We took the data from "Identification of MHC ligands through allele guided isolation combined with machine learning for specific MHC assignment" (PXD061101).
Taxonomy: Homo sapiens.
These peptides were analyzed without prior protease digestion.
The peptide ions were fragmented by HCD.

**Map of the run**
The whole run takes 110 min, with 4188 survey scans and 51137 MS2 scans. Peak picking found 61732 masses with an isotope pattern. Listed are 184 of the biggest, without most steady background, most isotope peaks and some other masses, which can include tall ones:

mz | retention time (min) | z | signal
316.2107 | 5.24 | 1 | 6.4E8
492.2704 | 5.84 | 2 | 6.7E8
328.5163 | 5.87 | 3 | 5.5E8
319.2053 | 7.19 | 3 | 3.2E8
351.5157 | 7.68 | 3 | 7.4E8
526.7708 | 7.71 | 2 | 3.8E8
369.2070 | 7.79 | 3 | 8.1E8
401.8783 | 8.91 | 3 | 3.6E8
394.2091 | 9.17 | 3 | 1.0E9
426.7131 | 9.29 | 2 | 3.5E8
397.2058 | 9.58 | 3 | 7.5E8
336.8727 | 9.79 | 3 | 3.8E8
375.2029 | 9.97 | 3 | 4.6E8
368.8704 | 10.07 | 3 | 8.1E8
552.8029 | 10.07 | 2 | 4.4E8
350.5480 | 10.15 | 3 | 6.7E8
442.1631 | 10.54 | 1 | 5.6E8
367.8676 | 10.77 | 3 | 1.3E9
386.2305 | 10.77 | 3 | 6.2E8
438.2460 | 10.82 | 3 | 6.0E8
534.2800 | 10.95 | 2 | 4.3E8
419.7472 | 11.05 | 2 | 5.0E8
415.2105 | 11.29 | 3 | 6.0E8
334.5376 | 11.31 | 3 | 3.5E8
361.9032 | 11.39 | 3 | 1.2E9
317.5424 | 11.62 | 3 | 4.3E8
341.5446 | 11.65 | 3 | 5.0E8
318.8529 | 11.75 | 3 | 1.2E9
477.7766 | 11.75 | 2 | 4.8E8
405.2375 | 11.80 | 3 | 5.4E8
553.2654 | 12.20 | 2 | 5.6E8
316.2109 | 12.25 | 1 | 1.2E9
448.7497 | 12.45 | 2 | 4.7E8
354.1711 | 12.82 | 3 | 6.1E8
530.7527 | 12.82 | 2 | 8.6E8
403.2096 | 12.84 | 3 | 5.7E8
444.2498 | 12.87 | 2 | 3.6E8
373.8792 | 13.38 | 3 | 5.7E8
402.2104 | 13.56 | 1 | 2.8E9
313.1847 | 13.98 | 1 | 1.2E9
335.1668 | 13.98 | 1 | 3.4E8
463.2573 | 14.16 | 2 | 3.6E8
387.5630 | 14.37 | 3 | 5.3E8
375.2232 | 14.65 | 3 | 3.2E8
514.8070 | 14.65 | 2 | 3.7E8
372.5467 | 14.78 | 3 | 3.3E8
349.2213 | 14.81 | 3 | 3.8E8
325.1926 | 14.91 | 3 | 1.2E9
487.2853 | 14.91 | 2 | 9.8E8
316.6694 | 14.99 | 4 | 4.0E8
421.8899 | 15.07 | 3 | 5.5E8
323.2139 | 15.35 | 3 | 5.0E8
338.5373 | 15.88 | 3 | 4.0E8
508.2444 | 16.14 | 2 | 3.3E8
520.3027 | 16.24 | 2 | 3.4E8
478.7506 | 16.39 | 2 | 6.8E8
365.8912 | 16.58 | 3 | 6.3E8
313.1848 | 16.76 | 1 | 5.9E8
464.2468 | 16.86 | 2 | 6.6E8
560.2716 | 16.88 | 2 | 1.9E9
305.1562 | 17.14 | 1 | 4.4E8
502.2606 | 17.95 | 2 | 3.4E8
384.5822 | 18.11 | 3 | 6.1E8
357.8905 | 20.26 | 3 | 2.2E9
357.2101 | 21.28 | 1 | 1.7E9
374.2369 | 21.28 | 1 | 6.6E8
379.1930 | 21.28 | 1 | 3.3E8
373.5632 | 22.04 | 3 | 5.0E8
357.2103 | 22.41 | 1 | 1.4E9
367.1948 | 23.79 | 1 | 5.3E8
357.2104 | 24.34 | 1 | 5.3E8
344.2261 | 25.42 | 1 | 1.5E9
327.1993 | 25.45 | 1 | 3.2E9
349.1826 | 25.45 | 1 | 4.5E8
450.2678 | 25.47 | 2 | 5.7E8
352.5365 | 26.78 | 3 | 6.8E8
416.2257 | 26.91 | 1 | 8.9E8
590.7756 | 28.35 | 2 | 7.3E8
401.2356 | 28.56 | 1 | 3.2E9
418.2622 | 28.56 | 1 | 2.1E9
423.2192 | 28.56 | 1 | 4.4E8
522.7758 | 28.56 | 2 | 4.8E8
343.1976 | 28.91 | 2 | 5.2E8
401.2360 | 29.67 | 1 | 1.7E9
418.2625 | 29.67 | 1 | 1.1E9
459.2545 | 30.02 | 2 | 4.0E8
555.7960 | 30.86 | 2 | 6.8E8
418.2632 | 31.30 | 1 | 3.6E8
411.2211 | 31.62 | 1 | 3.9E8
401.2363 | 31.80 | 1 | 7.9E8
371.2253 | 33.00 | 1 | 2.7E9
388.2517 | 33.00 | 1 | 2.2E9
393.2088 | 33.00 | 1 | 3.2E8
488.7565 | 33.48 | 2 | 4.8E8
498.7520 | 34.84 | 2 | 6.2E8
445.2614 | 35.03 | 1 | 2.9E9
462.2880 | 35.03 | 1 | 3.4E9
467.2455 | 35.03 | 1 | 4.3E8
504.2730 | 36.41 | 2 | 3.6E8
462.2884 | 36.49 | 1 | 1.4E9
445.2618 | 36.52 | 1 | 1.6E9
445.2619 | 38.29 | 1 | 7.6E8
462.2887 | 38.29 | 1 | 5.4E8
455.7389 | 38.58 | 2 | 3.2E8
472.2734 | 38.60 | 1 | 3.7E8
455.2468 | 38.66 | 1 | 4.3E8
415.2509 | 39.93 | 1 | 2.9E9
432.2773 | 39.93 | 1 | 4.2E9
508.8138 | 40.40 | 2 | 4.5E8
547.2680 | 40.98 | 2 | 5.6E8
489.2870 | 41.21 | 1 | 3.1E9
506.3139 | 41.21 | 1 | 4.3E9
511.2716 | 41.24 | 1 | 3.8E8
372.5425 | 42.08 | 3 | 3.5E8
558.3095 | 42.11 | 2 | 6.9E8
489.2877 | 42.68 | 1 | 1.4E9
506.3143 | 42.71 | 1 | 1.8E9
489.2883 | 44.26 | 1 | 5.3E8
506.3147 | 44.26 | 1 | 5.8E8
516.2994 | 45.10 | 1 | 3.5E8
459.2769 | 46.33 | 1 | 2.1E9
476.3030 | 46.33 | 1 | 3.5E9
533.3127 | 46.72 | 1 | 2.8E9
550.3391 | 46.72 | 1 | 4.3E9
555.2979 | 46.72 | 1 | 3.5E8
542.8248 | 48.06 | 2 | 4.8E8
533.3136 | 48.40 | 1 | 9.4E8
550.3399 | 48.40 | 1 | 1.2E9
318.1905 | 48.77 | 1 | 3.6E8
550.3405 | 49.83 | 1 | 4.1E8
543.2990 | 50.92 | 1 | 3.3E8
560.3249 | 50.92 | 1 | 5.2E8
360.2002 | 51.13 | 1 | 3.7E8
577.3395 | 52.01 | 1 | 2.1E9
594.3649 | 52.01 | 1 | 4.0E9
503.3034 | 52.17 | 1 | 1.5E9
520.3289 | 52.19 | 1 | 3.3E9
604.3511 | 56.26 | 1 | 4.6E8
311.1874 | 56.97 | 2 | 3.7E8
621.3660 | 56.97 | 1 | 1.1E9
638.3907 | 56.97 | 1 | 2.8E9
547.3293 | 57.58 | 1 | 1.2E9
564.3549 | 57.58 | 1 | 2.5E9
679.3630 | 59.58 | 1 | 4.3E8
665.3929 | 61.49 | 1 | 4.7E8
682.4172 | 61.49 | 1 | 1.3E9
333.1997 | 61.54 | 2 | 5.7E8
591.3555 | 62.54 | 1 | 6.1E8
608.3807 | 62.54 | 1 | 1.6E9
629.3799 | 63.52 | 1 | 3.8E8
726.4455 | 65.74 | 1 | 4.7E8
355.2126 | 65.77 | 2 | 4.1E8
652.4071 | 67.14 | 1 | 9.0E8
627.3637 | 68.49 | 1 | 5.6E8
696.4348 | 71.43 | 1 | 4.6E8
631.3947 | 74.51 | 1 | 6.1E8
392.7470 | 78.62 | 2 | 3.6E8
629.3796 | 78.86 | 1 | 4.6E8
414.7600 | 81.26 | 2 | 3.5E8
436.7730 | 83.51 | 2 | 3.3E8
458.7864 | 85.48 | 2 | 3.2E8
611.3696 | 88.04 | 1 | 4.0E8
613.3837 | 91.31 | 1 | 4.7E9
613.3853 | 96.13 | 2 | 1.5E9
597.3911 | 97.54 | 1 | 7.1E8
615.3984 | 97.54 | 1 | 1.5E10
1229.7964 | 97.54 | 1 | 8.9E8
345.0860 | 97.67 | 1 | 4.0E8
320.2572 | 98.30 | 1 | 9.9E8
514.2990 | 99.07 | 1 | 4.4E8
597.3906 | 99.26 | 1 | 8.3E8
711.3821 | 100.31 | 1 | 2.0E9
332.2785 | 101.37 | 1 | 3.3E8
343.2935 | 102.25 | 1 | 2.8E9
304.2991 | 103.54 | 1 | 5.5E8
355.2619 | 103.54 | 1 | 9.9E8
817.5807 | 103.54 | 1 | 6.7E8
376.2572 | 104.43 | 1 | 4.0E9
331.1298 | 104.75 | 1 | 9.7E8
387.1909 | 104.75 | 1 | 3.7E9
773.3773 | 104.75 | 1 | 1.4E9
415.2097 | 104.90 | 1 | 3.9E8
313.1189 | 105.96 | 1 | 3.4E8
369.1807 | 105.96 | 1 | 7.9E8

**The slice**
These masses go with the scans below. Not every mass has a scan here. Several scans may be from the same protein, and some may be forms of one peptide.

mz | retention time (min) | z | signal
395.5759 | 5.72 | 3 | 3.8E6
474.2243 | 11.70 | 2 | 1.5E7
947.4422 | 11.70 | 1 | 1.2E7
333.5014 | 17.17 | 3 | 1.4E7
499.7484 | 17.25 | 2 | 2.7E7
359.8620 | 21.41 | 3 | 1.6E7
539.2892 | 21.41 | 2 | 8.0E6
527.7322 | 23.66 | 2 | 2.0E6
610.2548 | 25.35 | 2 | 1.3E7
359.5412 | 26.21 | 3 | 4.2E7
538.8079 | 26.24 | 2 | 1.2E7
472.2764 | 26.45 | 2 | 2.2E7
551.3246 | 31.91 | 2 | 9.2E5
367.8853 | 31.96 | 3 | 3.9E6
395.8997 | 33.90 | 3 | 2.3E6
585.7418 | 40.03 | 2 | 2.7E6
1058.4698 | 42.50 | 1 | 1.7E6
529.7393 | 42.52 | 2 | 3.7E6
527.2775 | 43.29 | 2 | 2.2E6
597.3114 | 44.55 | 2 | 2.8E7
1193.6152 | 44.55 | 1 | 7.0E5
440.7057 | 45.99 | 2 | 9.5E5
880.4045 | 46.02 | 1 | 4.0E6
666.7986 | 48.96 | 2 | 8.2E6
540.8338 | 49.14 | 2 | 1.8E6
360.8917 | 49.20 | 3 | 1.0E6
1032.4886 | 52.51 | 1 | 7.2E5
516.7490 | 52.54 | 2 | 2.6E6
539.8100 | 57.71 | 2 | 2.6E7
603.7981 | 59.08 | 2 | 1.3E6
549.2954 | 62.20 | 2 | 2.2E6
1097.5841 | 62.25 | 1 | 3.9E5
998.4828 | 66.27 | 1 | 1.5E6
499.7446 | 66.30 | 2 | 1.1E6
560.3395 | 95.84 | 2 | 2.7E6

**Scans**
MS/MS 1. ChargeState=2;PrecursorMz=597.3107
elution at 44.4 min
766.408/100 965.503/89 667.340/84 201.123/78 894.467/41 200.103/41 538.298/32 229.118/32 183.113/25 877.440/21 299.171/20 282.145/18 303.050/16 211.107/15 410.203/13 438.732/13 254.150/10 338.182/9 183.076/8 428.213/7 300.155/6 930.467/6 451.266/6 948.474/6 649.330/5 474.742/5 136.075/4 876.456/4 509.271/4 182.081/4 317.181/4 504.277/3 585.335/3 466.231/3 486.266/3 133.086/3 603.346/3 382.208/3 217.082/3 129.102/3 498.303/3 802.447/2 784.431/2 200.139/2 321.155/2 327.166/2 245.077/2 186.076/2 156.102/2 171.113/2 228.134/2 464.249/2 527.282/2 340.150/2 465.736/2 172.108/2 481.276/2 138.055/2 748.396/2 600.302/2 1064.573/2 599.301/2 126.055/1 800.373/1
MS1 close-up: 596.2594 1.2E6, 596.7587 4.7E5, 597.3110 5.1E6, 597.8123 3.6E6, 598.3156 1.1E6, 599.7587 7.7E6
Peak annotations: 182.081 (y1 +Y) | 338.182 (y2 +R) | 451.266 (y3 +L) | 538.298 (y4 +S) | 667.340 (y5 +E) | 766.408 (y6 +V) | 894.467 (y7 +Q) | 965.503 (y8 +A) | 1064.573 (y9 +V) | 229.118 (b2 +EV) | 300.155 (b3 +A) | 428.213 (b4 +Q) | 527.282 (b5 +V) | 321.155 (y2-NH3) | 649.330 (y5-H2O) | 748.396 (y6-H2O) | 876.456 (y7-H2O) | 877.440 (y7-NH3) | 438.732 (y7-H2O++) | 948.474 (y8-NH3) | 474.742 (y8-NH3++) | 211.107 (b2-H2O) | 282.145 (b3-H2O) | 410.203 (b4-H2O) | 509.271 (b5-H2O) | 201.123 (a2) | 171.113 (int. VA) | 172.108 (int. AQ-CO) | 200.103 (int. AQ) | 200.139 (int. QV-CO) | 217.082 (int. ES) | 228.134 (int. QV) | 299.171 (int. VAQ) | 486.266 (int. ESLR) | 136.075 (imm(Y))
Proposed peptide: EVAQVESLRY
Certainty: 99%
Source protein: Nucleoprotein TPR (TPR, P12270)

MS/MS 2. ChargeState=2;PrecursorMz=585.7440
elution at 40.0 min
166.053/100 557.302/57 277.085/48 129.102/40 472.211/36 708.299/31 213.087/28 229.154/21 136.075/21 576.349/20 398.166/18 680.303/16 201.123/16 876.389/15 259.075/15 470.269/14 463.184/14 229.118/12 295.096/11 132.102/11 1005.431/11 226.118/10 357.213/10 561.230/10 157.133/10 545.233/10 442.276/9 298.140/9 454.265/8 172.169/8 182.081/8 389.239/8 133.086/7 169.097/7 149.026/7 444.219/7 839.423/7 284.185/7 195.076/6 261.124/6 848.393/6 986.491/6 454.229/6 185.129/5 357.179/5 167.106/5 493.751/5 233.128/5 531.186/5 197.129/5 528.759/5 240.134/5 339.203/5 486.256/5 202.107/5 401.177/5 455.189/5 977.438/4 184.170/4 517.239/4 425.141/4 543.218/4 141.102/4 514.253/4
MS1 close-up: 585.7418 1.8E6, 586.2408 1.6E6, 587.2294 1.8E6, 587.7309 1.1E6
Peak annotations: 166.053 (y1 +M(ox)) | 295.096 (y2 +E) | 463.184 (y4 +PA) | 261.124 (b2 +YP) | 561.230 (b5 +QGD) | 708.299 (b6 +F) | 876.389 (b8 +PA) | 1005.431 (b9 +E) | 277.085 (y2-H2O) | 543.218 (b5-H2O) | 233.128 (a2) | 680.303 (a6) | 848.393 (a8) | 977.438 (a9) | 298.140 (int. PAE) | 398.166 (int. PQGD) | 545.233 (int. PQGDF) | 136.075 (imm(Y))
Proposed peptide: YPQGDFPAEM(ox)
Certainty: 99%
Source protein: Calcium homeostasis endoplasmic reticulum protein (CHERP, Q8IWX8)

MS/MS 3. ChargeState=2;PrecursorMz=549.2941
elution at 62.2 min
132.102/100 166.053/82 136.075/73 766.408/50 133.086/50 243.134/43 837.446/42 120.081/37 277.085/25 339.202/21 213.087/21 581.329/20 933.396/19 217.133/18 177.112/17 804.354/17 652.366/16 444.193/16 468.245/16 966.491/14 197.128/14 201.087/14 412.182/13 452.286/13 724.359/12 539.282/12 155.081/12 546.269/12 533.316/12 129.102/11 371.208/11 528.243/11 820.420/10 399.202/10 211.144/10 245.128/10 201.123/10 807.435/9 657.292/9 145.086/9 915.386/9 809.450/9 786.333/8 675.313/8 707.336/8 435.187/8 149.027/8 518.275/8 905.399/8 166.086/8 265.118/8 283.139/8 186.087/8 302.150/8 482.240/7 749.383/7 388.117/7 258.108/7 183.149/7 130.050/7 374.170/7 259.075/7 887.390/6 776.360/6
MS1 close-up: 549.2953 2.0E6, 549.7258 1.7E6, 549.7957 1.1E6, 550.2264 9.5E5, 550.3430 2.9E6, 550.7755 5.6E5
Peak annotations: 132.102 (y1 +L) | 211.144 (b2 +LP) | 452.286 (b4 +LQ) | 581.329 (b5 +E) | 652.366 (b6 +A) | 766.408 (b7 +N) | 837.446 (b8 +A) | 966.491 (b9 +E) | 243.134 (y2-H2O) | 749.383 (b7-NH3) | 820.420 (b8-NH3) | 183.149 (a2) | 809.450 (a8) | 339.202 (int. PLQ) | 468.245 (int. PLQE) | 539.282 (int. PLQEA)
Proposed peptide: LPLQEANAEL
Certainty: 98%
Source protein: Nucleoprotein TPR (TPR, P12270)

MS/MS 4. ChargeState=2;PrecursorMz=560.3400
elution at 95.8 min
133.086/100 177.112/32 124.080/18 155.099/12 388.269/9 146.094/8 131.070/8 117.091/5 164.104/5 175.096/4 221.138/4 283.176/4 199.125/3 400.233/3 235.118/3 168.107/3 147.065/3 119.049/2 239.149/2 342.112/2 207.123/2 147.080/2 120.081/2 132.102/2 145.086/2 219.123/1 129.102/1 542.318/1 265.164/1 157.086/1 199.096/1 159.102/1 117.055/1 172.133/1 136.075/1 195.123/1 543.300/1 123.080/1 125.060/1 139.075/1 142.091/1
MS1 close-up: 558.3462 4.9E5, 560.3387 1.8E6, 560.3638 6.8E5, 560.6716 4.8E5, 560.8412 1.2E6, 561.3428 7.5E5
Peak annotations: no assignments
Proposed peptide: no confident match

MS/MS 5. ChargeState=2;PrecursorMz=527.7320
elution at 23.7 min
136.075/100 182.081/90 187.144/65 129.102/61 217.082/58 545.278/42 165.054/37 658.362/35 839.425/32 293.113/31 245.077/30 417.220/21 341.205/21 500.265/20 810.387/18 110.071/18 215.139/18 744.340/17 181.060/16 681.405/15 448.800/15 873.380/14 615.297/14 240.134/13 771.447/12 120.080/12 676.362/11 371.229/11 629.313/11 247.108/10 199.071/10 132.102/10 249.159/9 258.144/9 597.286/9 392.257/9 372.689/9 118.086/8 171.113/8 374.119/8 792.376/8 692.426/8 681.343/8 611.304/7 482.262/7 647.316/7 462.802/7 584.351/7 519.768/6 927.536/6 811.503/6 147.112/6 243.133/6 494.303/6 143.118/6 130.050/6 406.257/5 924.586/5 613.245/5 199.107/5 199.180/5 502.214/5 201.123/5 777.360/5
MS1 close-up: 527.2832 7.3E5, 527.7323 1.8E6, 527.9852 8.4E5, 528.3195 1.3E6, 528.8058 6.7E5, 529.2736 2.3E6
Peak annotations: 182.081 (y1 +Y) | 681.343 (y5) | 810.387 (y6 +E) | 245.077 (b2 +DE) | 374.119 (b3 +E) | 502.214 (b4 +K) | 615.297 (b5 +I) | 744.340 (b6 +E) | 873.380 (b7 +E) | 293.113 (y2-H2O) | 792.376 (y6-H2O) | 597.286 (b5-H2O) | 217.082 (a2) | 371.229 (int. EKI) | 136.075 (imm(Y))
Proposed peptide: DEEKIEEY
Certainty: 99%
Source protein: Transcription initiation factor IIE subunit beta (GTF2E2, P29084)

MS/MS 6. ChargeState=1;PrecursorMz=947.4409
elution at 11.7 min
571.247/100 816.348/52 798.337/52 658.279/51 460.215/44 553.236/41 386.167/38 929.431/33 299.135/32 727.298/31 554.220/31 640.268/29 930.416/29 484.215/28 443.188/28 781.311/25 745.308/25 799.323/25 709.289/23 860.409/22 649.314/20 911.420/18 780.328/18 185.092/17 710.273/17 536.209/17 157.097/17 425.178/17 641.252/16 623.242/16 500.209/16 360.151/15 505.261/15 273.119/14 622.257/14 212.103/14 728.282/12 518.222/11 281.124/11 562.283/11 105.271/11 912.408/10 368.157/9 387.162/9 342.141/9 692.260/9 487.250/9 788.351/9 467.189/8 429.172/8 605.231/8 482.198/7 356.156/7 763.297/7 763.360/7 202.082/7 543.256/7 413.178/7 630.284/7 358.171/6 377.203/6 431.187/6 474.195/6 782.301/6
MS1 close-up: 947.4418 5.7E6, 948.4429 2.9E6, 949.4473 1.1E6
Peak annotations: 377.203 (y4) | 505.261 (y5 +Q) | 562.283 (y6 +G) | 649.314 (y7 +S) | 763.360 (y8 +N) | 860.409 (y9 +P) | 185.092 (b2 +SP) | 299.135 (b3 +N) | 386.167 (b4 +S) | 443.188 (b5 +G) | 571.247 (b6 +Q) | 658.279 (b7 +S) | 745.308 (b8 +S) | 816.348 (b9 +A) | 487.250 (y5-H2O) | 425.178 (b5-H2O) | 553.236 (b6-H2O) | 554.220 (b6-NH3) | 640.268 (b7-H2O) | 641.252 (b7-NH3) | 727.298 (b8-H2O) | 728.282 (b8-NH3) | 798.337 (b9-H2O) | 799.323 (b9-NH3) | 157.097 (a2) | 358.171 (a4) | 543.256 (a6) | 630.284 (a7) | 788.351 (a9) | 929.431 (p-H2O) | 930.416 (p-NH3) | 202.082 (int. NS) | 212.103 (int. PN) | 273.119 (int. SGQ) | 356.156 (int. PNSG) | 360.151 (int. SGQS) | 387.162 (int. NSGQ) | 484.215 (int. PNSGQ)
Proposed peptide: SPNSGQSSAL
Certainty: 99%
Source protein: Glucocorticoid-induced transcript 1 protein (GLCCI1, Q86VQ1)

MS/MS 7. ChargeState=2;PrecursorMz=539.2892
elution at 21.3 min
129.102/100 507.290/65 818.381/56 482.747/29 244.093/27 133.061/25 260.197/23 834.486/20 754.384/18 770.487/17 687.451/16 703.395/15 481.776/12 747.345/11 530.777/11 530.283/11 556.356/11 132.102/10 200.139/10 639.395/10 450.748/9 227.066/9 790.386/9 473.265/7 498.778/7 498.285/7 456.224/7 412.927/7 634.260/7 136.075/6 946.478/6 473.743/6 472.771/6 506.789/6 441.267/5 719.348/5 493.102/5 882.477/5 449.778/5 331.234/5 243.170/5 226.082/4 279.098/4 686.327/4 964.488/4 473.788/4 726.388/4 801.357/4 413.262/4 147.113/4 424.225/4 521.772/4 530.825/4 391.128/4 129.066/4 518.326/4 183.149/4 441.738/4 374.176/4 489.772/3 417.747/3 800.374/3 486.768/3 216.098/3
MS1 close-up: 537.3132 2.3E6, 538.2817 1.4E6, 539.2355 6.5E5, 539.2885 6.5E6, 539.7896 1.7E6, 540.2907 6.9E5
Peak annotations: 132.102 (y1 +L) | 260.197 (y2 +K) | 331.234 (y3 +A) | 687.451 (y6 +SRL) | 834.486 (y7 +M(ox)) | 417.747 (y7++) | 481.776 (y8++ +Q) | 244.093 (b2 +DQ) | 391.128 (b3 +M(ox)) | 634.260 (b5 +SR) | 747.345 (b6 +L) | 374.176 (b6++) | 818.381 (b7 +A) | 946.478 (b8 +K) | 473.743 (b8++) | 243.170 (y2-NH3) | 770.487 (y7-CH4SO) | 449.778 (y8-CH4SO++) | 472.771 (y8-H2O++) | 473.265 (y8-NH3++) | 226.082 (b2-H2O) | 227.066 (b2-NH3) | 754.384 (b7-CH4SO) | 800.374 (b7-H2O) | 801.357 (b7-NH3) | 882.477 (b8-CH4SO) | 216.098 (a2) | 719.348 (a6) | 790.386 (a7) | 507.290 (p-CH4SO++) | 530.283 (p-H2O++) | 530.777 (p-NH3++)
Proposed peptide: DQM(ox)SRLAKL
Certainty: 99%
Source protein: Phosphatidylinositol 3-kinase catalytic subunit type 3 (PIK3C3, Q8NEB9)

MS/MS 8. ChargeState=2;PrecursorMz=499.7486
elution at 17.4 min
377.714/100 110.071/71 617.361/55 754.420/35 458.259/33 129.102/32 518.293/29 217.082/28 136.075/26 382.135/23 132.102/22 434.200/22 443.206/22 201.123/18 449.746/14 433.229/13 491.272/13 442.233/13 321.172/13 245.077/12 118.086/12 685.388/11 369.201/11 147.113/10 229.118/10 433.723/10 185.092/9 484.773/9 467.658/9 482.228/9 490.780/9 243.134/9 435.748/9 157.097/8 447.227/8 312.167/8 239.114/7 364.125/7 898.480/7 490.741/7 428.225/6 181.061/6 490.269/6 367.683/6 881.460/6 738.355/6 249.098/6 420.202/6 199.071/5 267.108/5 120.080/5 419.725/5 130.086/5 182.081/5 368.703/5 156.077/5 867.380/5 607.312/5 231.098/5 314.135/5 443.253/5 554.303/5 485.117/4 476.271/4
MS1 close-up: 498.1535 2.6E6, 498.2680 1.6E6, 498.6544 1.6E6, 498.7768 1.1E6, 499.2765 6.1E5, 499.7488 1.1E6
Peak annotations: 132.102 (y1 +L) | 518.293 (y4 +RTE) | 617.361 (y5 +V) | 754.420 (y6 +H) | 377.714 (y6++) | 442.233 (y7++ +E) | 245.077 (b2 +DE) | 382.135 (b3 +H) | 738.355 (b6 +VRT) | 434.200 (b7++ +E) | 243.134 (y2-H2O) | 369.201 (y6-NH3++) | 433.229 (y7-H2O++) | 433.723 (y7-NH3++) | 364.125 (b3-H2O) | 217.082 (a2) | 490.741 (p-H2O++) | 231.098 (int. TE) | 239.114 (int. EH-CO) | 249.098 (int. EH-H2O) | 267.108 (int. EH) | 110.071 (imm(H))
Proposed peptide: DEHVRTEL
Certainty: 98%
Source protein: Rho-related GTP-binding protein RhoB (RHOB, P62745)

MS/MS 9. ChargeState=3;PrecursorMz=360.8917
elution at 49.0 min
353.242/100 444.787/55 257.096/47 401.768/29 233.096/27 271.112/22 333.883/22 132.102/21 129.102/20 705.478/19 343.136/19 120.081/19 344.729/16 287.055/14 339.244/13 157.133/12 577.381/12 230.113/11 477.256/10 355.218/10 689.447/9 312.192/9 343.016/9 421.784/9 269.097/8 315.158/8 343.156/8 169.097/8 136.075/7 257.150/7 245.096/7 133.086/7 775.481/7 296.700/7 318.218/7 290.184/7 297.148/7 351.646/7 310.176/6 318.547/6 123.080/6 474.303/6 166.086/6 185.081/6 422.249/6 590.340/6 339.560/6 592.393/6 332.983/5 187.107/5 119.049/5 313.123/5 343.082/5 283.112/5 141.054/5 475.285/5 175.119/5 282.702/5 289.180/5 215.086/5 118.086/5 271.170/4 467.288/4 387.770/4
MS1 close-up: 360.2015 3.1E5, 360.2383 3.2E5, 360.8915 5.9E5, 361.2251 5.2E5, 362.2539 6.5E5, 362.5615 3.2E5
Peak annotations: 132.102 (y1 +L) | 592.393 (b5) | 296.700 (b5++) | 705.478 (b6 +I) | 353.242 (b6++) | 401.768 (b7++ +P) | 475.285 (b8++ +M(ox)) | 312.192 (y3-CH4SO) | 344.729 (b6-NH3++) | 339.560 (p-CH4SO+++) | 355.218 (p-NH3+++) | 577.381 (int. PRPII)
Proposed peptide: KPRPIIPM(ox)L
Certainty: 98%
Source protein: Lysine-specific demethylase 4B (KDM4B, O94953)

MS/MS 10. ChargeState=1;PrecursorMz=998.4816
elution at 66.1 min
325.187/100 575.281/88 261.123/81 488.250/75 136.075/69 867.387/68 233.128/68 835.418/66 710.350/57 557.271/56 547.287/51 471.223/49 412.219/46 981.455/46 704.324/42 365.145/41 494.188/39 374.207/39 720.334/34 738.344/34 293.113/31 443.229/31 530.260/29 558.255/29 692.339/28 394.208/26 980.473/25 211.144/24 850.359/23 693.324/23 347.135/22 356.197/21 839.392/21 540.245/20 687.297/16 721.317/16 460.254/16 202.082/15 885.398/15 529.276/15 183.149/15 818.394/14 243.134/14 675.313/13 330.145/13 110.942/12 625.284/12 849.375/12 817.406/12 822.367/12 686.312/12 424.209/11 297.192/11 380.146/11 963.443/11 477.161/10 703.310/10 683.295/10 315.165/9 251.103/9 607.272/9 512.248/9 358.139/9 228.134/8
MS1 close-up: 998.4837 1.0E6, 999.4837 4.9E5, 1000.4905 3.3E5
Peak annotations: 424.209 (y3 +YEL) | 625.284 (y5 +NS) | 835.418 (y7 +PL) | 261.123 (b2 +YP) | 374.207 (b3 +L) | 488.250 (b4 +N) | 575.281 (b5 +S) | 738.344 (b6 +Y) | 867.387 (b7 +E) | 243.134 (y2-H2O) | 607.272 (y5-H2O) | 817.406 (y7-H2O) | 818.394 (y7-NH3) | 471.223 (b4-NH3) | 557.271 (b5-H2O) | 558.255 (b5-NH3) | 720.334 (b6-H2O) | 721.317 (b6-NH3) | 849.375 (b7-H2O) | 850.359 (b7-NH3) | 233.128 (a2) | 460.254 (a4) | 547.287 (a5) | 710.350 (a6) | 839.392 (a7) | 980.473 (p-H2O) | 981.455 (p-NH3) | 183.149 (int. PL-CO) | 202.082 (int. NS) | 211.144 (int. PL) | 228.134 (int. LN) | 251.103 (int. SY) | 293.113 (int. YE) | 315.165 (int. LNS) | 325.187 (int. PLN) | 347.135 (int. NSY-H2O) | 365.145 (int. NSY) | 380.146 (int. SYE) | 412.219 (int. PLNS) | 494.188 (int. NSYE) | 704.324 (int. PLNSYE) | 136.075 (imm(Y))
Proposed peptide: YPLNSYEL
Certainty: 99%
Source protein: Transmembrane protein 39A (TMEM39A, Q9NV64)

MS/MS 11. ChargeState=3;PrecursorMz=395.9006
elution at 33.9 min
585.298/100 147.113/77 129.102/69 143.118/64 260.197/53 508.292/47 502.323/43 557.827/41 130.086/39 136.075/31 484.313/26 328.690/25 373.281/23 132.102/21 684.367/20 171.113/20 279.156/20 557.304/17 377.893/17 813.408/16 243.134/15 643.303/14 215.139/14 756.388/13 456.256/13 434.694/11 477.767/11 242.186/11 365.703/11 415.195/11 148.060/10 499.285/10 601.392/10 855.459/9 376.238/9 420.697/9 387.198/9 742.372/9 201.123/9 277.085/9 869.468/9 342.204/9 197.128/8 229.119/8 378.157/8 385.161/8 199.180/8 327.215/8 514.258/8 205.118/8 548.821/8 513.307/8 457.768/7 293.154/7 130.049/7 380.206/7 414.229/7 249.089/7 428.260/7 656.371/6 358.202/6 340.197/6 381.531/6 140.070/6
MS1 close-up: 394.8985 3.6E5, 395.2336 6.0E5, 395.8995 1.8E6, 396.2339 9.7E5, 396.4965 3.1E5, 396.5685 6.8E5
Peak annotations: 147.113 (y1 +K) | 260.197 (y2 +L) | 373.281 (y3 +I) | 502.323 (y4 +E) | 601.392 (y5 +V) | 508.292 (y8++ +REE) | 557.827 (y9++ +V) | 171.113 (b2 +AV) | 327.215 (b3 +R) | 456.256 (b4 +E) | 585.298 (b5 +E) | 293.154 (b5++) | 684.367 (b6 +V) | 813.408 (b7 +E) | 129.102 (y1-H2O) | 130.086 (y1-NH3) | 242.186 (y2-H2O) | 484.313 (y4-H2O) | 499.285 (y8-H2O++) | 548.821 (y9-H2O++) | 143.118 (a2) | 428.260 (a4) | 557.304 (a5) | 656.371 (a6) | 201.123 (int. EV-CO) | 215.139 (int. EI-CO) | 229.119 (int. EV) | 243.134 (int. EI) | 342.204 (int. VEI) | 415.195 (int. REE) | 514.258 (int. VREE)
Proposed peptide: AVREEVEILK
Certainty: 98%
Source protein: TSC22 domain family protein 3 (TSC22D3, Q99576)

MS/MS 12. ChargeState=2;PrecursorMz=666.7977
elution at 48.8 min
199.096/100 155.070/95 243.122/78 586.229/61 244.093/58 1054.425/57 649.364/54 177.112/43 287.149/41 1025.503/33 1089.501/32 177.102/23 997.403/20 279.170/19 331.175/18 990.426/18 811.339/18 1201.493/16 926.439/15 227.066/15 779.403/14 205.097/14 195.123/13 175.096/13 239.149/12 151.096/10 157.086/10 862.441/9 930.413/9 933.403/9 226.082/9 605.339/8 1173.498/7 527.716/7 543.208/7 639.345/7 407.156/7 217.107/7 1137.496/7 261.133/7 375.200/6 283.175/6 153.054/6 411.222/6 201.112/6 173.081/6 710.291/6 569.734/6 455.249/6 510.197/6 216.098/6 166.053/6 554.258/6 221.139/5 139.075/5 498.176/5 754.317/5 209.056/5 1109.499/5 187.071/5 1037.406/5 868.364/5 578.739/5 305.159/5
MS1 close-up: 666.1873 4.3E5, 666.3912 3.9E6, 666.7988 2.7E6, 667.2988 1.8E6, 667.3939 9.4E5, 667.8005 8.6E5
Peak annotations: 279.170 (y2 +FL) | 779.403 (y7) | 926.439 (y8 +M(ox)) | 1089.501 (y9 +Y) | 244.093 (b2 +DQ) | 407.156 (b3 +Y) | 710.291 (b5 +M(ox)R) | 811.339 (b6 +T) | 868.364 (b7 +G) | 997.403 (b8 +E) | 1054.425 (b9 +G) | 527.716 (b9++) | 1201.493 (b10 +F) | 862.441 (y8-CH4SO) | 1025.503 (y9-CH4SO) | 226.082 (b2-H2O) | 227.066 (b2-NH3) | 933.403 (b8-CH4SO) | 990.426 (b9-CH4SO) | 1037.406 (b9-NH3) | 1137.496 (b10-CH4SO) | 216.098 (a2) | 1173.498 (a10)
Proposed peptide: DQYM(ox)RTGEGFL
Certainty: 99%
Source protein: GTPase KRas (KRAS, P01116) (or a close relative)

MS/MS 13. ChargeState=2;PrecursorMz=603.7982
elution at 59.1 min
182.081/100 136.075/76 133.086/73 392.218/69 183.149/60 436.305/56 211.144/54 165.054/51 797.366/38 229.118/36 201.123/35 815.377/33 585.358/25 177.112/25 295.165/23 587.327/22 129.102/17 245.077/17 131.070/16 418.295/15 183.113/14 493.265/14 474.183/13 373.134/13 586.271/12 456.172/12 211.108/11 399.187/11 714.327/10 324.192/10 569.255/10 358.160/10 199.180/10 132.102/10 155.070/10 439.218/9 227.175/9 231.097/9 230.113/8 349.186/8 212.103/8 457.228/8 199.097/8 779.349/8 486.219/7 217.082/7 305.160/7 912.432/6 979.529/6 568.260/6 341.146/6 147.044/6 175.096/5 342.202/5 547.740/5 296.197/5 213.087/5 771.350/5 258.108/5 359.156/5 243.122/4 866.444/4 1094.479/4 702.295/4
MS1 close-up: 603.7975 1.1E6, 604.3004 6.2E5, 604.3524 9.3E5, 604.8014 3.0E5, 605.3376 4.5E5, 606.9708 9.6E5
Peak annotations: 182.081 (y1 +Y) | 295.165 (y2 +L) | 392.218 (y3 +P) | 493.265 (y4 +T) | 229.118 (b2 +EV) | 342.202 (b3 +I) | 457.228 (b4 +D) | 586.271 (b5 +E) | 714.327 (b6 +Q) | 815.377 (b7 +T) | 912.432 (b8 +P) | 211.108 (b2-H2O) | 324.192 (b3-H2O) | 439.218 (b4-H2O) | 568.260 (b5-H2O) | 797.366 (b7-H2O) | 201.123 (a2) | 183.149 (int. PL-CO) | 211.144 (int. PL) | 212.103 (int. QT-H2O) | 217.082 (int. DE-CO) | 230.113 (int. QT) | 245.077 (int. DE) | 258.108 (int. EQ) | 341.146 (int. EQT-H2O) | 358.160 (int. IDE) | 359.156 (int. EQT) | 373.134 (int. DEQ) | 474.183 (int. DEQT) | 486.219 (int. IDEQ) | 136.075 (imm(Y))
Proposed peptide: EVIDEQTPLY
Certainty: 99%
Source protein: Protocadherin Fat 1 (FAT1, Q14517)

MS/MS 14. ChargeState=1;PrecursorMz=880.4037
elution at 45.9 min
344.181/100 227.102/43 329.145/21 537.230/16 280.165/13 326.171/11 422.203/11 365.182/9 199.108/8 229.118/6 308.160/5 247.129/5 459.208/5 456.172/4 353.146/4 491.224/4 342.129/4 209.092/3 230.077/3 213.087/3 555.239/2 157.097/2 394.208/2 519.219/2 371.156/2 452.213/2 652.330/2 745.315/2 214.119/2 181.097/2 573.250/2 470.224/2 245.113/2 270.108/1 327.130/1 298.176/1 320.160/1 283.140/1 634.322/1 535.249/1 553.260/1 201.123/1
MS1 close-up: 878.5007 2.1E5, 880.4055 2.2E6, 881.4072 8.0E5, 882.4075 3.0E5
Peak annotations: 247.129 (y2 +EV) | 344.181 (y3 +P) | 459.208 (y4 +D) | 573.250 (y6 +GG) | 209.092 (b2 +(pyro)-QP) | 308.160 (b3 +V) | 365.182 (b4 +G) | 422.203 (b5 +G) | 537.230 (b6 +D) | 229.118 (y2-H2O) | 326.171 (y3-H2O) | 555.239 (y6-H2O) | 519.219 (b6-H2O) | 745.315 (b8-H2O) | 181.097 (a2) | 280.165 (a3) | 394.208 (a5) | 157.097 (int. VG) | 199.108 (int. PE-CO) | 213.087 (int. DP) | 214.119 (int. VGG) | 227.102 (int. PE) | 230.077 (int. GGD) | 270.108 (int. GDP) | 327.130 (int. GGDP) | 329.145 (int. VGGD) | 342.129 (int. DPE)
Proposed peptide: (pyro)-QPVGGDPEV
Certainty: 99%
Source protein: SHC-transforming protein 1 (SHC1, P29353)

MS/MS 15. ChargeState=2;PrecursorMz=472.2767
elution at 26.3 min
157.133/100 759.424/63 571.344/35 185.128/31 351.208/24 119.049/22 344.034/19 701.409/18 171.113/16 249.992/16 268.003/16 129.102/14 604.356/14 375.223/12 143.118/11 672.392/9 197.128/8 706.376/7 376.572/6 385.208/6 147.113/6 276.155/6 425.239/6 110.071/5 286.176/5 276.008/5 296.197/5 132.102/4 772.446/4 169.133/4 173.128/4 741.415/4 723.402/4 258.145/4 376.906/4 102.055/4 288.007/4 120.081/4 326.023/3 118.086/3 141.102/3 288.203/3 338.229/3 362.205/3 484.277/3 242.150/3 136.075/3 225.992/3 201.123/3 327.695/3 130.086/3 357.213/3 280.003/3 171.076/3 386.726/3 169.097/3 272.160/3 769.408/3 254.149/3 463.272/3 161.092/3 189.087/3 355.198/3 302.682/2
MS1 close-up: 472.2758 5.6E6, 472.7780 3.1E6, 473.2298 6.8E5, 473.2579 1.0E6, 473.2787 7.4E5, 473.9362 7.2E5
Peak annotations: 147.113 (y1 +K) | 276.155 (y2 +E) | 375.223 (y3 +V) | 571.344 (y5 +PV) | 286.176 (y5++) | 672.392 (y6 +T) | 759.424 (y7 +S) | 185.128 (b2 +AL) | 272.160 (b3 +S) | 129.102 (y1-H2O) | 130.086 (y1-NH3) | 258.145 (y2-H2O) | 357.213 (y3-H2O) | 327.695 (y6-H2O++) | 741.415 (y7-H2O) | 254.149 (b3-H2O) | 355.198 (b4-H2O) | 157.133 (a2) | 463.272 (p-H2O++) | 161.092 (int. ST-CO) | 169.133 (int. PV-CO) | 171.076 (int. ST-H2O) | 173.128 (int. LS-CO) | 189.087 (int. ST) | 197.128 (int. PV) | 201.123 (int. LS) | 296.197 (int. PVV) | 385.208 (int. STPV) | 425.239 (int. PVVE) | 102.055 (imm(E))
Proposed peptide: ALSTPVVEK
Certainty: 99%
Source protein: Transcription initiation factor IIE subunit beta (GTF2E2, P29084)

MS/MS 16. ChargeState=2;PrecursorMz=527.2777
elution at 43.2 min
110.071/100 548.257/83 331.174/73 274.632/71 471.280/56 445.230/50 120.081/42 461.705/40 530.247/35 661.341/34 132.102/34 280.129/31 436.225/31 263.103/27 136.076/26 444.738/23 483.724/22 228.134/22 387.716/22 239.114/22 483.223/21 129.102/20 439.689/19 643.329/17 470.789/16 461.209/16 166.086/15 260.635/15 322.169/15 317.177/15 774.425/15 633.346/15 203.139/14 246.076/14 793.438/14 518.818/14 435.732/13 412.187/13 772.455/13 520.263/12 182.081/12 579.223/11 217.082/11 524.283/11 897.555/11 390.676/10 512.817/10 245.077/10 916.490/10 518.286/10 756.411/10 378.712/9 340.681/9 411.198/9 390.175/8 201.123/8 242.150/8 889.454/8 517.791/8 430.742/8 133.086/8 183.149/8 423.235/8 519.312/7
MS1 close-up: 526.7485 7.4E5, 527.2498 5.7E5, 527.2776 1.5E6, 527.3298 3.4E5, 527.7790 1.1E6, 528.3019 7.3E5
Peak annotations: 166.086 (y1 +F) | 280.129 (y2 +N) | 916.490 (y8) | 239.114 (b2 +HT) | 411.198 (b4 +AT) | 548.257 (b5 +H) | 274.632 (b5++) | 661.341 (b6 +I) | 331.174 (b6++) | 774.425 (b7 +L) | 387.716 (b7++) | 444.738 (b8++ +N) | 263.103 (y2-NH3) | 530.247 (b5-H2O) | 643.329 (b6-H2O) | 322.169 (b6-H2O++) | 756.411 (b7-H2O) | 378.712 (b7-H2O++) | 435.732 (b8-H2O++) | 436.225 (b8-NH3++) | 520.263 (a5) | 633.346 (a6) | 228.134 (int. LN) | 423.235 (int. ATHI) | 110.071 (imm(H)) | 120.081 (imm(F))
Proposed peptide: HTATHILNF
Certainty: 99%
Source protein: Alanine--tRNA ligase, cytoplasmic (AARS1, P49588)

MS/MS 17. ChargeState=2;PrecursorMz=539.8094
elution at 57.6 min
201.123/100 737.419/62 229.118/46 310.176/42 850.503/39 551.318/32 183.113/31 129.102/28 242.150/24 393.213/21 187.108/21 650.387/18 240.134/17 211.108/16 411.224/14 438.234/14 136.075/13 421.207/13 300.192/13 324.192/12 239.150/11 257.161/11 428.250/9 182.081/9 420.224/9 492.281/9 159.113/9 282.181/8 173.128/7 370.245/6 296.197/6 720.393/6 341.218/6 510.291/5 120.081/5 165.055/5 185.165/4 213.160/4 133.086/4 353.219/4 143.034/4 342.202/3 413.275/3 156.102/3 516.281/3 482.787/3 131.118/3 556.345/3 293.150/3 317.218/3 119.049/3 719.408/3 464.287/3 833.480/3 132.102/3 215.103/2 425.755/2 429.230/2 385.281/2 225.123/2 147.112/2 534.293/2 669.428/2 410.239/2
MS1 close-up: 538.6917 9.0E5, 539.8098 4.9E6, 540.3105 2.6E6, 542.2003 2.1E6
Peak annotations: 182.081 (y1 +Y) | 310.176 (y2 +K) | 438.234 (y3 +Q) | 551.318 (y4 +L) | 650.387 (y5 +V) | 737.419 (y6 +S) | 850.503 (y7 +I) | 425.755 (y7++) | 229.118 (b2 +EV) | 342.202 (b3 +I) | 429.230 (b4 +S) | 293.150 (y2-NH3) | 420.224 (y3-H2O) | 421.207 (y3-NH3) | 534.293 (y4-NH3) | 719.408 (y6-H2O) | 720.393 (y6-NH3) | 833.480 (y7-NH3) | 211.108 (b2-H2O) | 324.192 (b3-H2O) | 411.224 (b4-H2O) | 510.291 (b5-H2O) | 201.123 (a2) | 159.113 (int. SV-CO) | 185.165 (int. VI-CO) | 187.108 (int. SV) | 213.160 (int. VI) | 242.150 (int. LQ) | 257.161 (int. QK) | 282.181 (int. VIS-H2O) | 300.192 (int. VIS) | 341.218 (int. VLQ) | 370.245 (int. LQK) | 413.275 (int. ISVL) | 428.250 (int. SVLQ) | 136.075 (imm(Y))
Proposed peptide: EVISVLQKY
Certainty: 99%
Source protein: RecQ-like DNA helicase BLM (BLM, P54132)

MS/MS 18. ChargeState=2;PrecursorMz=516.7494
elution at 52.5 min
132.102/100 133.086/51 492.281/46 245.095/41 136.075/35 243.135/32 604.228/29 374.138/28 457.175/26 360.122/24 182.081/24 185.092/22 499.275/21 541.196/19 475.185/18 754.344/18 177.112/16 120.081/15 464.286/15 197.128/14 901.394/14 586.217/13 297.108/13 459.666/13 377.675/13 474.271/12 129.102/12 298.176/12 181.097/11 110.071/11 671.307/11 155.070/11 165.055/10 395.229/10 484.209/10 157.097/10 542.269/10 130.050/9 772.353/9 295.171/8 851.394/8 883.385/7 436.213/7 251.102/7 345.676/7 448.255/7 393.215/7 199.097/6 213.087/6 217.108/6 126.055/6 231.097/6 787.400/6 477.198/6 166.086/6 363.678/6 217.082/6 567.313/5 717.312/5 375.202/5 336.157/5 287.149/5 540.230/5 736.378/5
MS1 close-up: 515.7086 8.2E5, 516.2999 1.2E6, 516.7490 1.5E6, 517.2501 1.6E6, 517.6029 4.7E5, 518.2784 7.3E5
Peak annotations: 132.102 (y1 +L) | 185.092 (b2 +SP) | 298.176 (b3 +I) | 395.229 (b4 +P) | 542.269 (b5 +M(ox)) | 671.307 (b6 +E) | 772.353 (b7 +T) | 901.394 (b8 +E) | 243.135 (y2-H2O) | 717.312 (y6-H2O) | 754.344 (b7-H2O) | 883.385 (b8-H2O) | 157.097 (a2) | 374.138 (int. PM(ox)E) | 475.185 (int. PM(ox)ET) | 604.228 (int. PM(ox)ETE)
Proposed peptide: SPIPM(ox)ETEL
Certainty: 99%
Source protein: Protein lin-54 homolog (LIN54, Q6MZP7)

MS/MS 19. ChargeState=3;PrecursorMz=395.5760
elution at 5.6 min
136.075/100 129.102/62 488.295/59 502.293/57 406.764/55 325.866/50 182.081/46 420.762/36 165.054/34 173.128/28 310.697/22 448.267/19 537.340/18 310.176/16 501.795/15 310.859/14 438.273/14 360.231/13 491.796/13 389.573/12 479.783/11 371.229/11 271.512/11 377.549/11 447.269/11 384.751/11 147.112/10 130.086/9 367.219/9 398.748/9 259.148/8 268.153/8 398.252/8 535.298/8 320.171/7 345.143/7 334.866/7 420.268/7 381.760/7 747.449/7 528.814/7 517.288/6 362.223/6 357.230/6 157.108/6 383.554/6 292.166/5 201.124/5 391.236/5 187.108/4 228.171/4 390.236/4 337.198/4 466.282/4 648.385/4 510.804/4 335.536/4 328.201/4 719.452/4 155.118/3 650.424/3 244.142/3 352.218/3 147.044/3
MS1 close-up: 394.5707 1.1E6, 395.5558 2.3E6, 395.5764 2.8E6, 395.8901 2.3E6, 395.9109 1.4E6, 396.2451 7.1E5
Peak annotations: 147.112 (y1 +K) | 310.176 (y2 +Y) | 438.273 (y3 +K) | 537.340 (y4 +V) | 650.424 (y5 +I) | 320.171 (b2 +RY) | 448.267 (b3 +K) | 535.298 (b4 +S) | 268.153 (b4++) | 648.385 (b5 +I) | 747.449 (b6 +V) | 129.102 (y1-H2O) | 130.086 (y1-NH3) | 292.166 (y2-H2O) | 719.452 (y6-H2O) | 517.288 (b4-H2O) | 259.148 (b4-H2O++) | 510.804 (b8-H2O++) | 420.268 (a3) | 389.573 (p-H2O+++) | 391.236 (int. VKY) | 136.075 (imm(Y))
Proposed peptide: RYKSIVKYK
Certainty: 99%
Source protein: Farnesyl pyrophosphate synthase (FDPS, P14324)

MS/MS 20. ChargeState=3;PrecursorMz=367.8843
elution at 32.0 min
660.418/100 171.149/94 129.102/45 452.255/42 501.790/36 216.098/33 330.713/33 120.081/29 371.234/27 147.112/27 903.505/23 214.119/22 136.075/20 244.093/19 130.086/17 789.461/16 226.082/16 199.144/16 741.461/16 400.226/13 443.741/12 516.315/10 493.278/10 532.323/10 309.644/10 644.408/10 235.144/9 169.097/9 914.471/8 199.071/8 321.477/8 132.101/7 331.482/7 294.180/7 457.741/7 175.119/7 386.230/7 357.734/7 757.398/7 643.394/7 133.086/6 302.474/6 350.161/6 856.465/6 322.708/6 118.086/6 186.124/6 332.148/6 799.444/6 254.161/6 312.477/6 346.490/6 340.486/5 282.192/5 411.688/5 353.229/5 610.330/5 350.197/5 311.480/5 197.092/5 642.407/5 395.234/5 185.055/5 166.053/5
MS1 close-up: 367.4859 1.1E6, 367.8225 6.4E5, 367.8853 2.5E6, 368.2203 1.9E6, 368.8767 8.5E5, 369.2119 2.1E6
Peak annotations: 147.112 (y1 +K) | 294.180 (y2 +F) | 660.418 (y5 +PRI) | 330.713 (y5++) | 789.461 (y6 +E) | 395.234 (y6++) | 903.505 (y7 +N) | 452.255 (y7++) | 501.790 (y8++ +V) | 199.144 (b2 +VV) | 129.102 (y1-H2O) | 130.086 (y1-NH3) | 643.394 (y5-NH3) | 386.230 (y6-H2O++) | 443.741 (y7-NH3++) | 493.278 (y8-NH3++) | 171.149 (a2) | 186.124 (int. VN-CO) | 214.119 (int. VN) | 216.098 (int. NE-CO) | 226.082 (int. NE-H2O) | 244.093 (int. NE) | 254.161 (int. PR) | 120.081 (imm(F))
Proposed peptide: VVNEPRIFK
Certainty: 99%
Source protein: Alpha-tocopherol transfer protein-like (TTPAL, Q9BTX7)

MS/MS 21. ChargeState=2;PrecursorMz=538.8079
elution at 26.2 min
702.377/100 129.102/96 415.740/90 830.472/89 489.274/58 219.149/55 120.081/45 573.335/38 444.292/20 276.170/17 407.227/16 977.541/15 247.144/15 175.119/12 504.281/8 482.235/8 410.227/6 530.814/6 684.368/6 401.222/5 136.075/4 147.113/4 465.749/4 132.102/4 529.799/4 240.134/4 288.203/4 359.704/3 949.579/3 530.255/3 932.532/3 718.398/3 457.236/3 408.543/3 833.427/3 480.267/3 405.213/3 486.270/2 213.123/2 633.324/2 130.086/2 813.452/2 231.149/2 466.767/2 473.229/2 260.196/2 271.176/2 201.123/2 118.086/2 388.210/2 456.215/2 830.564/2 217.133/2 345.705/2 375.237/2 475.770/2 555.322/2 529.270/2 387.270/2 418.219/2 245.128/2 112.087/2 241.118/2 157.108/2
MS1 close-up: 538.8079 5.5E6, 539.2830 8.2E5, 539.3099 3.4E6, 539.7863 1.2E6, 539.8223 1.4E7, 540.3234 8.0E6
Peak annotations: 175.119 (y1 +R) | 288.203 (y2 +L) | 387.270 (y3 +V) | 444.292 (y4 +G) | 573.335 (y5 +E) | 702.377 (y6 +E) | 830.472 (y7 +K) | 415.740 (y7++) | 977.541 (y8 +F) | 489.274 (y8++) | 247.144 (b2 +VF) | 375.237 (b3 +K) | 504.281 (b4 +E) | 633.324 (b5 +E) | 157.108 (y1-H2O) | 271.176 (y2-NH3) | 555.322 (y5-H2O) | 684.368 (y6-H2O) | 813.452 (y7-NH3) | 407.227 (y7-NH3++) | 480.267 (y8-H2O++) | 486.270 (b4-H2O) | 219.149 (a2) | 529.799 (p-H2O++) | 276.170 (int. FK) | 405.213 (int. FKE) | 112.087 (imm(R-NH3)) | 120.081 (imm(F))
Proposed peptide: VFKEEGVLR
Certainty: 99%
Source protein: Dolichyl-diphosphooligosaccharide--protein glycosyltransferase 48 kDa subunit (DDOST, P39656)

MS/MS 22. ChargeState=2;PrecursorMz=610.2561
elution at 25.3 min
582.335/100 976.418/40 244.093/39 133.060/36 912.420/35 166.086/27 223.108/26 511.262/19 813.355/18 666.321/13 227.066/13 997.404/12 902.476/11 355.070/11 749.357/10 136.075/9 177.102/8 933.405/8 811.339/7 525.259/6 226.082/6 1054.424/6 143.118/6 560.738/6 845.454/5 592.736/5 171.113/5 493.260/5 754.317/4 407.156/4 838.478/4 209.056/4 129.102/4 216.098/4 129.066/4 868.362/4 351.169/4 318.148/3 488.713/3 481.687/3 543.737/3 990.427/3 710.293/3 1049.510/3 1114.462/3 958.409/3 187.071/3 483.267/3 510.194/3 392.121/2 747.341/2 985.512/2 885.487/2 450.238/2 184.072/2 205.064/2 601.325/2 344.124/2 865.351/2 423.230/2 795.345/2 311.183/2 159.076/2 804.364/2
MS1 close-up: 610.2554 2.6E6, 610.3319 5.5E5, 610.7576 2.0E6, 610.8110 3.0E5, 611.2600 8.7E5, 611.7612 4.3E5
Compared with scan 12, the neutral mass is about 113.08 Da lighter. Shared peaks include scan 12's b2, b3, b5, b6, b7, b8 and b9. Shifted by that mass: scan 12's y2 to 166.086 (y1 here), y7 to 666.321 (y6 here), y8 to 813.355 (y7 here), y9 to 976.418 (y8 here).
Peak annotations: 166.086 (y1 +F) | 223.108 (y2 +G) | 666.321 (y6) | 813.355 (y7 +M(ox)) | 976.418 (y8 +Y) | 488.713 (y8++) | 244.093 (b2 +DQ) | 407.156 (b3 +Y) | 710.293 (b5 +M(ox)R) | 811.339 (b6 +T) | 868.362 (b7 +G) | 997.404 (b8 +E) | 1054.424 (b9 +G) | 749.357 (y7-CH4SO) | 795.345 (y7-H2O) | 912.420 (y8-CH4SO) | 958.409 (y8-H2O) | 543.737 (y9-H2O++) | 226.082 (b2-H2O) | 227.066 (b2-NH3) | 747.341 (b6-CH4SO) | 804.364 (b7-CH4SO) | 933.405 (b8-CH4SO) | 990.427 (b9-CH4SO) | 216.098 (a2) | 159.076 (int. TG) | 187.071 (int. GE) | 136.075 (imm(Y))
Proposed peptide: DQYM(ox)RTGEGF
Certainty: 99%
Source protein: GTPase KRas (KRAS, P01116) (or a close relative)

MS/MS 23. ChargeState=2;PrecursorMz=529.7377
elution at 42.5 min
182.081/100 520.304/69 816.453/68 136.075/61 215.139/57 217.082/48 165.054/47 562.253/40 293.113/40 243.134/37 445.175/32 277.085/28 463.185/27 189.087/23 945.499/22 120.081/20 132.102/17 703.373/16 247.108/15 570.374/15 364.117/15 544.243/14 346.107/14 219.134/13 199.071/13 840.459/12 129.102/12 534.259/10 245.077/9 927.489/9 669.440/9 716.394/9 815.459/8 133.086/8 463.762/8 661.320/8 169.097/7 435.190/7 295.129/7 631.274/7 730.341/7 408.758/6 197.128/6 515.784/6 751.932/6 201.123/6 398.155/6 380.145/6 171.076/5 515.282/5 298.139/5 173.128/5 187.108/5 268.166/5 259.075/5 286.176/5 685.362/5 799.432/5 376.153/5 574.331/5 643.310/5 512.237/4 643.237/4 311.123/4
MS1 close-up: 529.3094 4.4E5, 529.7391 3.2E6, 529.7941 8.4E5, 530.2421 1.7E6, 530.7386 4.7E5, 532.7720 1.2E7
Peak annotations: 182.081 (y1 +Y) | 311.123 (y2 +E) | 398.155 (y3 +S) | 277.085 (b2 +M(ox)E) | 364.117 (b3 +S) | 463.185 (b4 +V) | 562.253 (b5 +V) | 661.320 (b6 +V) | 293.113 (y2-H2O) | 380.145 (y3-H2O) | 259.075 (b2-H2O) | 346.107 (b3-H2O) | 445.175 (b4-H2O) | 544.243 (b5-H2O) | 643.310 (b6-H2O) | 730.341 (b7-H2O) | 435.190 (a4) | 534.259 (a5) | 268.166 (int. SVV-H2O) | 286.176 (int. SVV) | 136.075 (imm(Y))
Proposed peptide: M(ox)ESVVVSEY
Certainty: 99%
Source protein: Nuclear pore complex protein Nup205 (NUP205, Q92621)

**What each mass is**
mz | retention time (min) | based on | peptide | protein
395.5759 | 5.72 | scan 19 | RYKSIVKYK | FDPS
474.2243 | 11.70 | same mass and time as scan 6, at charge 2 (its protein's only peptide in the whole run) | SPNSGQSSAL | GLCCI1 (rests on one peptide)
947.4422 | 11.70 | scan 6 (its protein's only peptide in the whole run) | SPNSGQSSAL | GLCCI1 (rests on one peptide)
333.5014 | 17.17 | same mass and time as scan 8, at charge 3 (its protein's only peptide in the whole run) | DEHVRTEL | RHOB (rests on one peptide)
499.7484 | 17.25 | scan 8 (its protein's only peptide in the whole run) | DEHVRTEL | RHOB (rests on one peptide)
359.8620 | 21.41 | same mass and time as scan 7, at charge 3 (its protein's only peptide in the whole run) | DQM(ox)SRLAKL | PIK3C3 (rests on one peptide)
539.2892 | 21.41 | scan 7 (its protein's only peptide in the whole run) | DQM(ox)SRLAKL | PIK3C3 (rests on one peptide)
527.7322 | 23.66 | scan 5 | DEEKIEEY | GTF2E2
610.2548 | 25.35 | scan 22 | DQYM(ox)RTGEGF | KRAS (or a close relative)
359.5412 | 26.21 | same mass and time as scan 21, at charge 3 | VFKEEGVLR | DDOST
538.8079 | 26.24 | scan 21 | VFKEEGVLR | DDOST
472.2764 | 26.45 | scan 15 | ALSTPVVEK | GTF2E2
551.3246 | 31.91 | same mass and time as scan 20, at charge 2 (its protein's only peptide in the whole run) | VVNEPRIFK | TTPAL (rests on one peptide)
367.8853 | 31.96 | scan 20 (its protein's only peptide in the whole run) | VVNEPRIFK | TTPAL (rests on one peptide)
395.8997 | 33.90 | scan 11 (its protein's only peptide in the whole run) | AVREEVEILK | TSC22D3 (rests on one peptide)
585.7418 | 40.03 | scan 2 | YPQGDFPAEM(ox) | CHERP
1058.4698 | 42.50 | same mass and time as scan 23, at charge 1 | M(ox)ESVVVSEY | NUP205
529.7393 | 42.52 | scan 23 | M(ox)ESVVVSEY | NUP205
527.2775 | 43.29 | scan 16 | HTATHILNF | AARS1
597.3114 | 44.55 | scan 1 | EVAQVESLRY | TPR
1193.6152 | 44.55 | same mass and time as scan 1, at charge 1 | EVAQVESLRY | TPR
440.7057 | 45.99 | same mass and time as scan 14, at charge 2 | (pyro)-QPVGGDPEV | SHC1
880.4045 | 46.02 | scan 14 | (pyro)-QPVGGDPEV | SHC1
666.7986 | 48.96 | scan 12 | DQYM(ox)RTGEGFL | KRAS (or a close relative)
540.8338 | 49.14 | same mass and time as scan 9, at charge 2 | KPRPIIPM(ox)L | KDM4B
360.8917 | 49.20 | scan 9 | KPRPIIPM(ox)L | KDM4B
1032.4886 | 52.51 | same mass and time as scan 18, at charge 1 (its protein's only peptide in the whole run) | SPIPM(ox)ETEL | LIN54 (rests on one peptide)
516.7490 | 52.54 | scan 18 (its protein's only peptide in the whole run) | SPIPM(ox)ETEL | LIN54 (rests on one peptide)
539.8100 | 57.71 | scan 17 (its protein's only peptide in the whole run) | EVISVLQKY | BLM (rests on one peptide)
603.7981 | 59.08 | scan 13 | EVIDEQTPLY | FAT1
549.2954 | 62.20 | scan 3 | LPLQEANAEL | TPR
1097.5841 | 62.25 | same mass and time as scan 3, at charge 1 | LPLQEANAEL | TPR
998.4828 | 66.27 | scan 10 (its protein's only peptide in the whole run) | YPLNSYEL | TMEM39A (rests on one peptide)
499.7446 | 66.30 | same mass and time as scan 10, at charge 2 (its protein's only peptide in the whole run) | YPLNSYEL | TMEM39A (rests on one peptide)
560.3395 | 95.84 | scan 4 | no label | -

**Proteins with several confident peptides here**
- Scans 1 and 3: 2 peptides of Nucleoprotein TPR (TPR, P12270). These scans cover residues 1215-1224 and 1305-1314 of its 2363 residues.
- Scans 5 and 15: 2 peptides of Transcription initiation factor IIE subunit beta (GTF2E2, P29084). These scans cover residues 16-24 and 229-236 of its 291 residues.
- Scans 12 and 22: 2 peptides of GTPase KRas (KRAS, P01116). These scans cover residues 69-79 of its 189 residues. Each could also come from a close relative.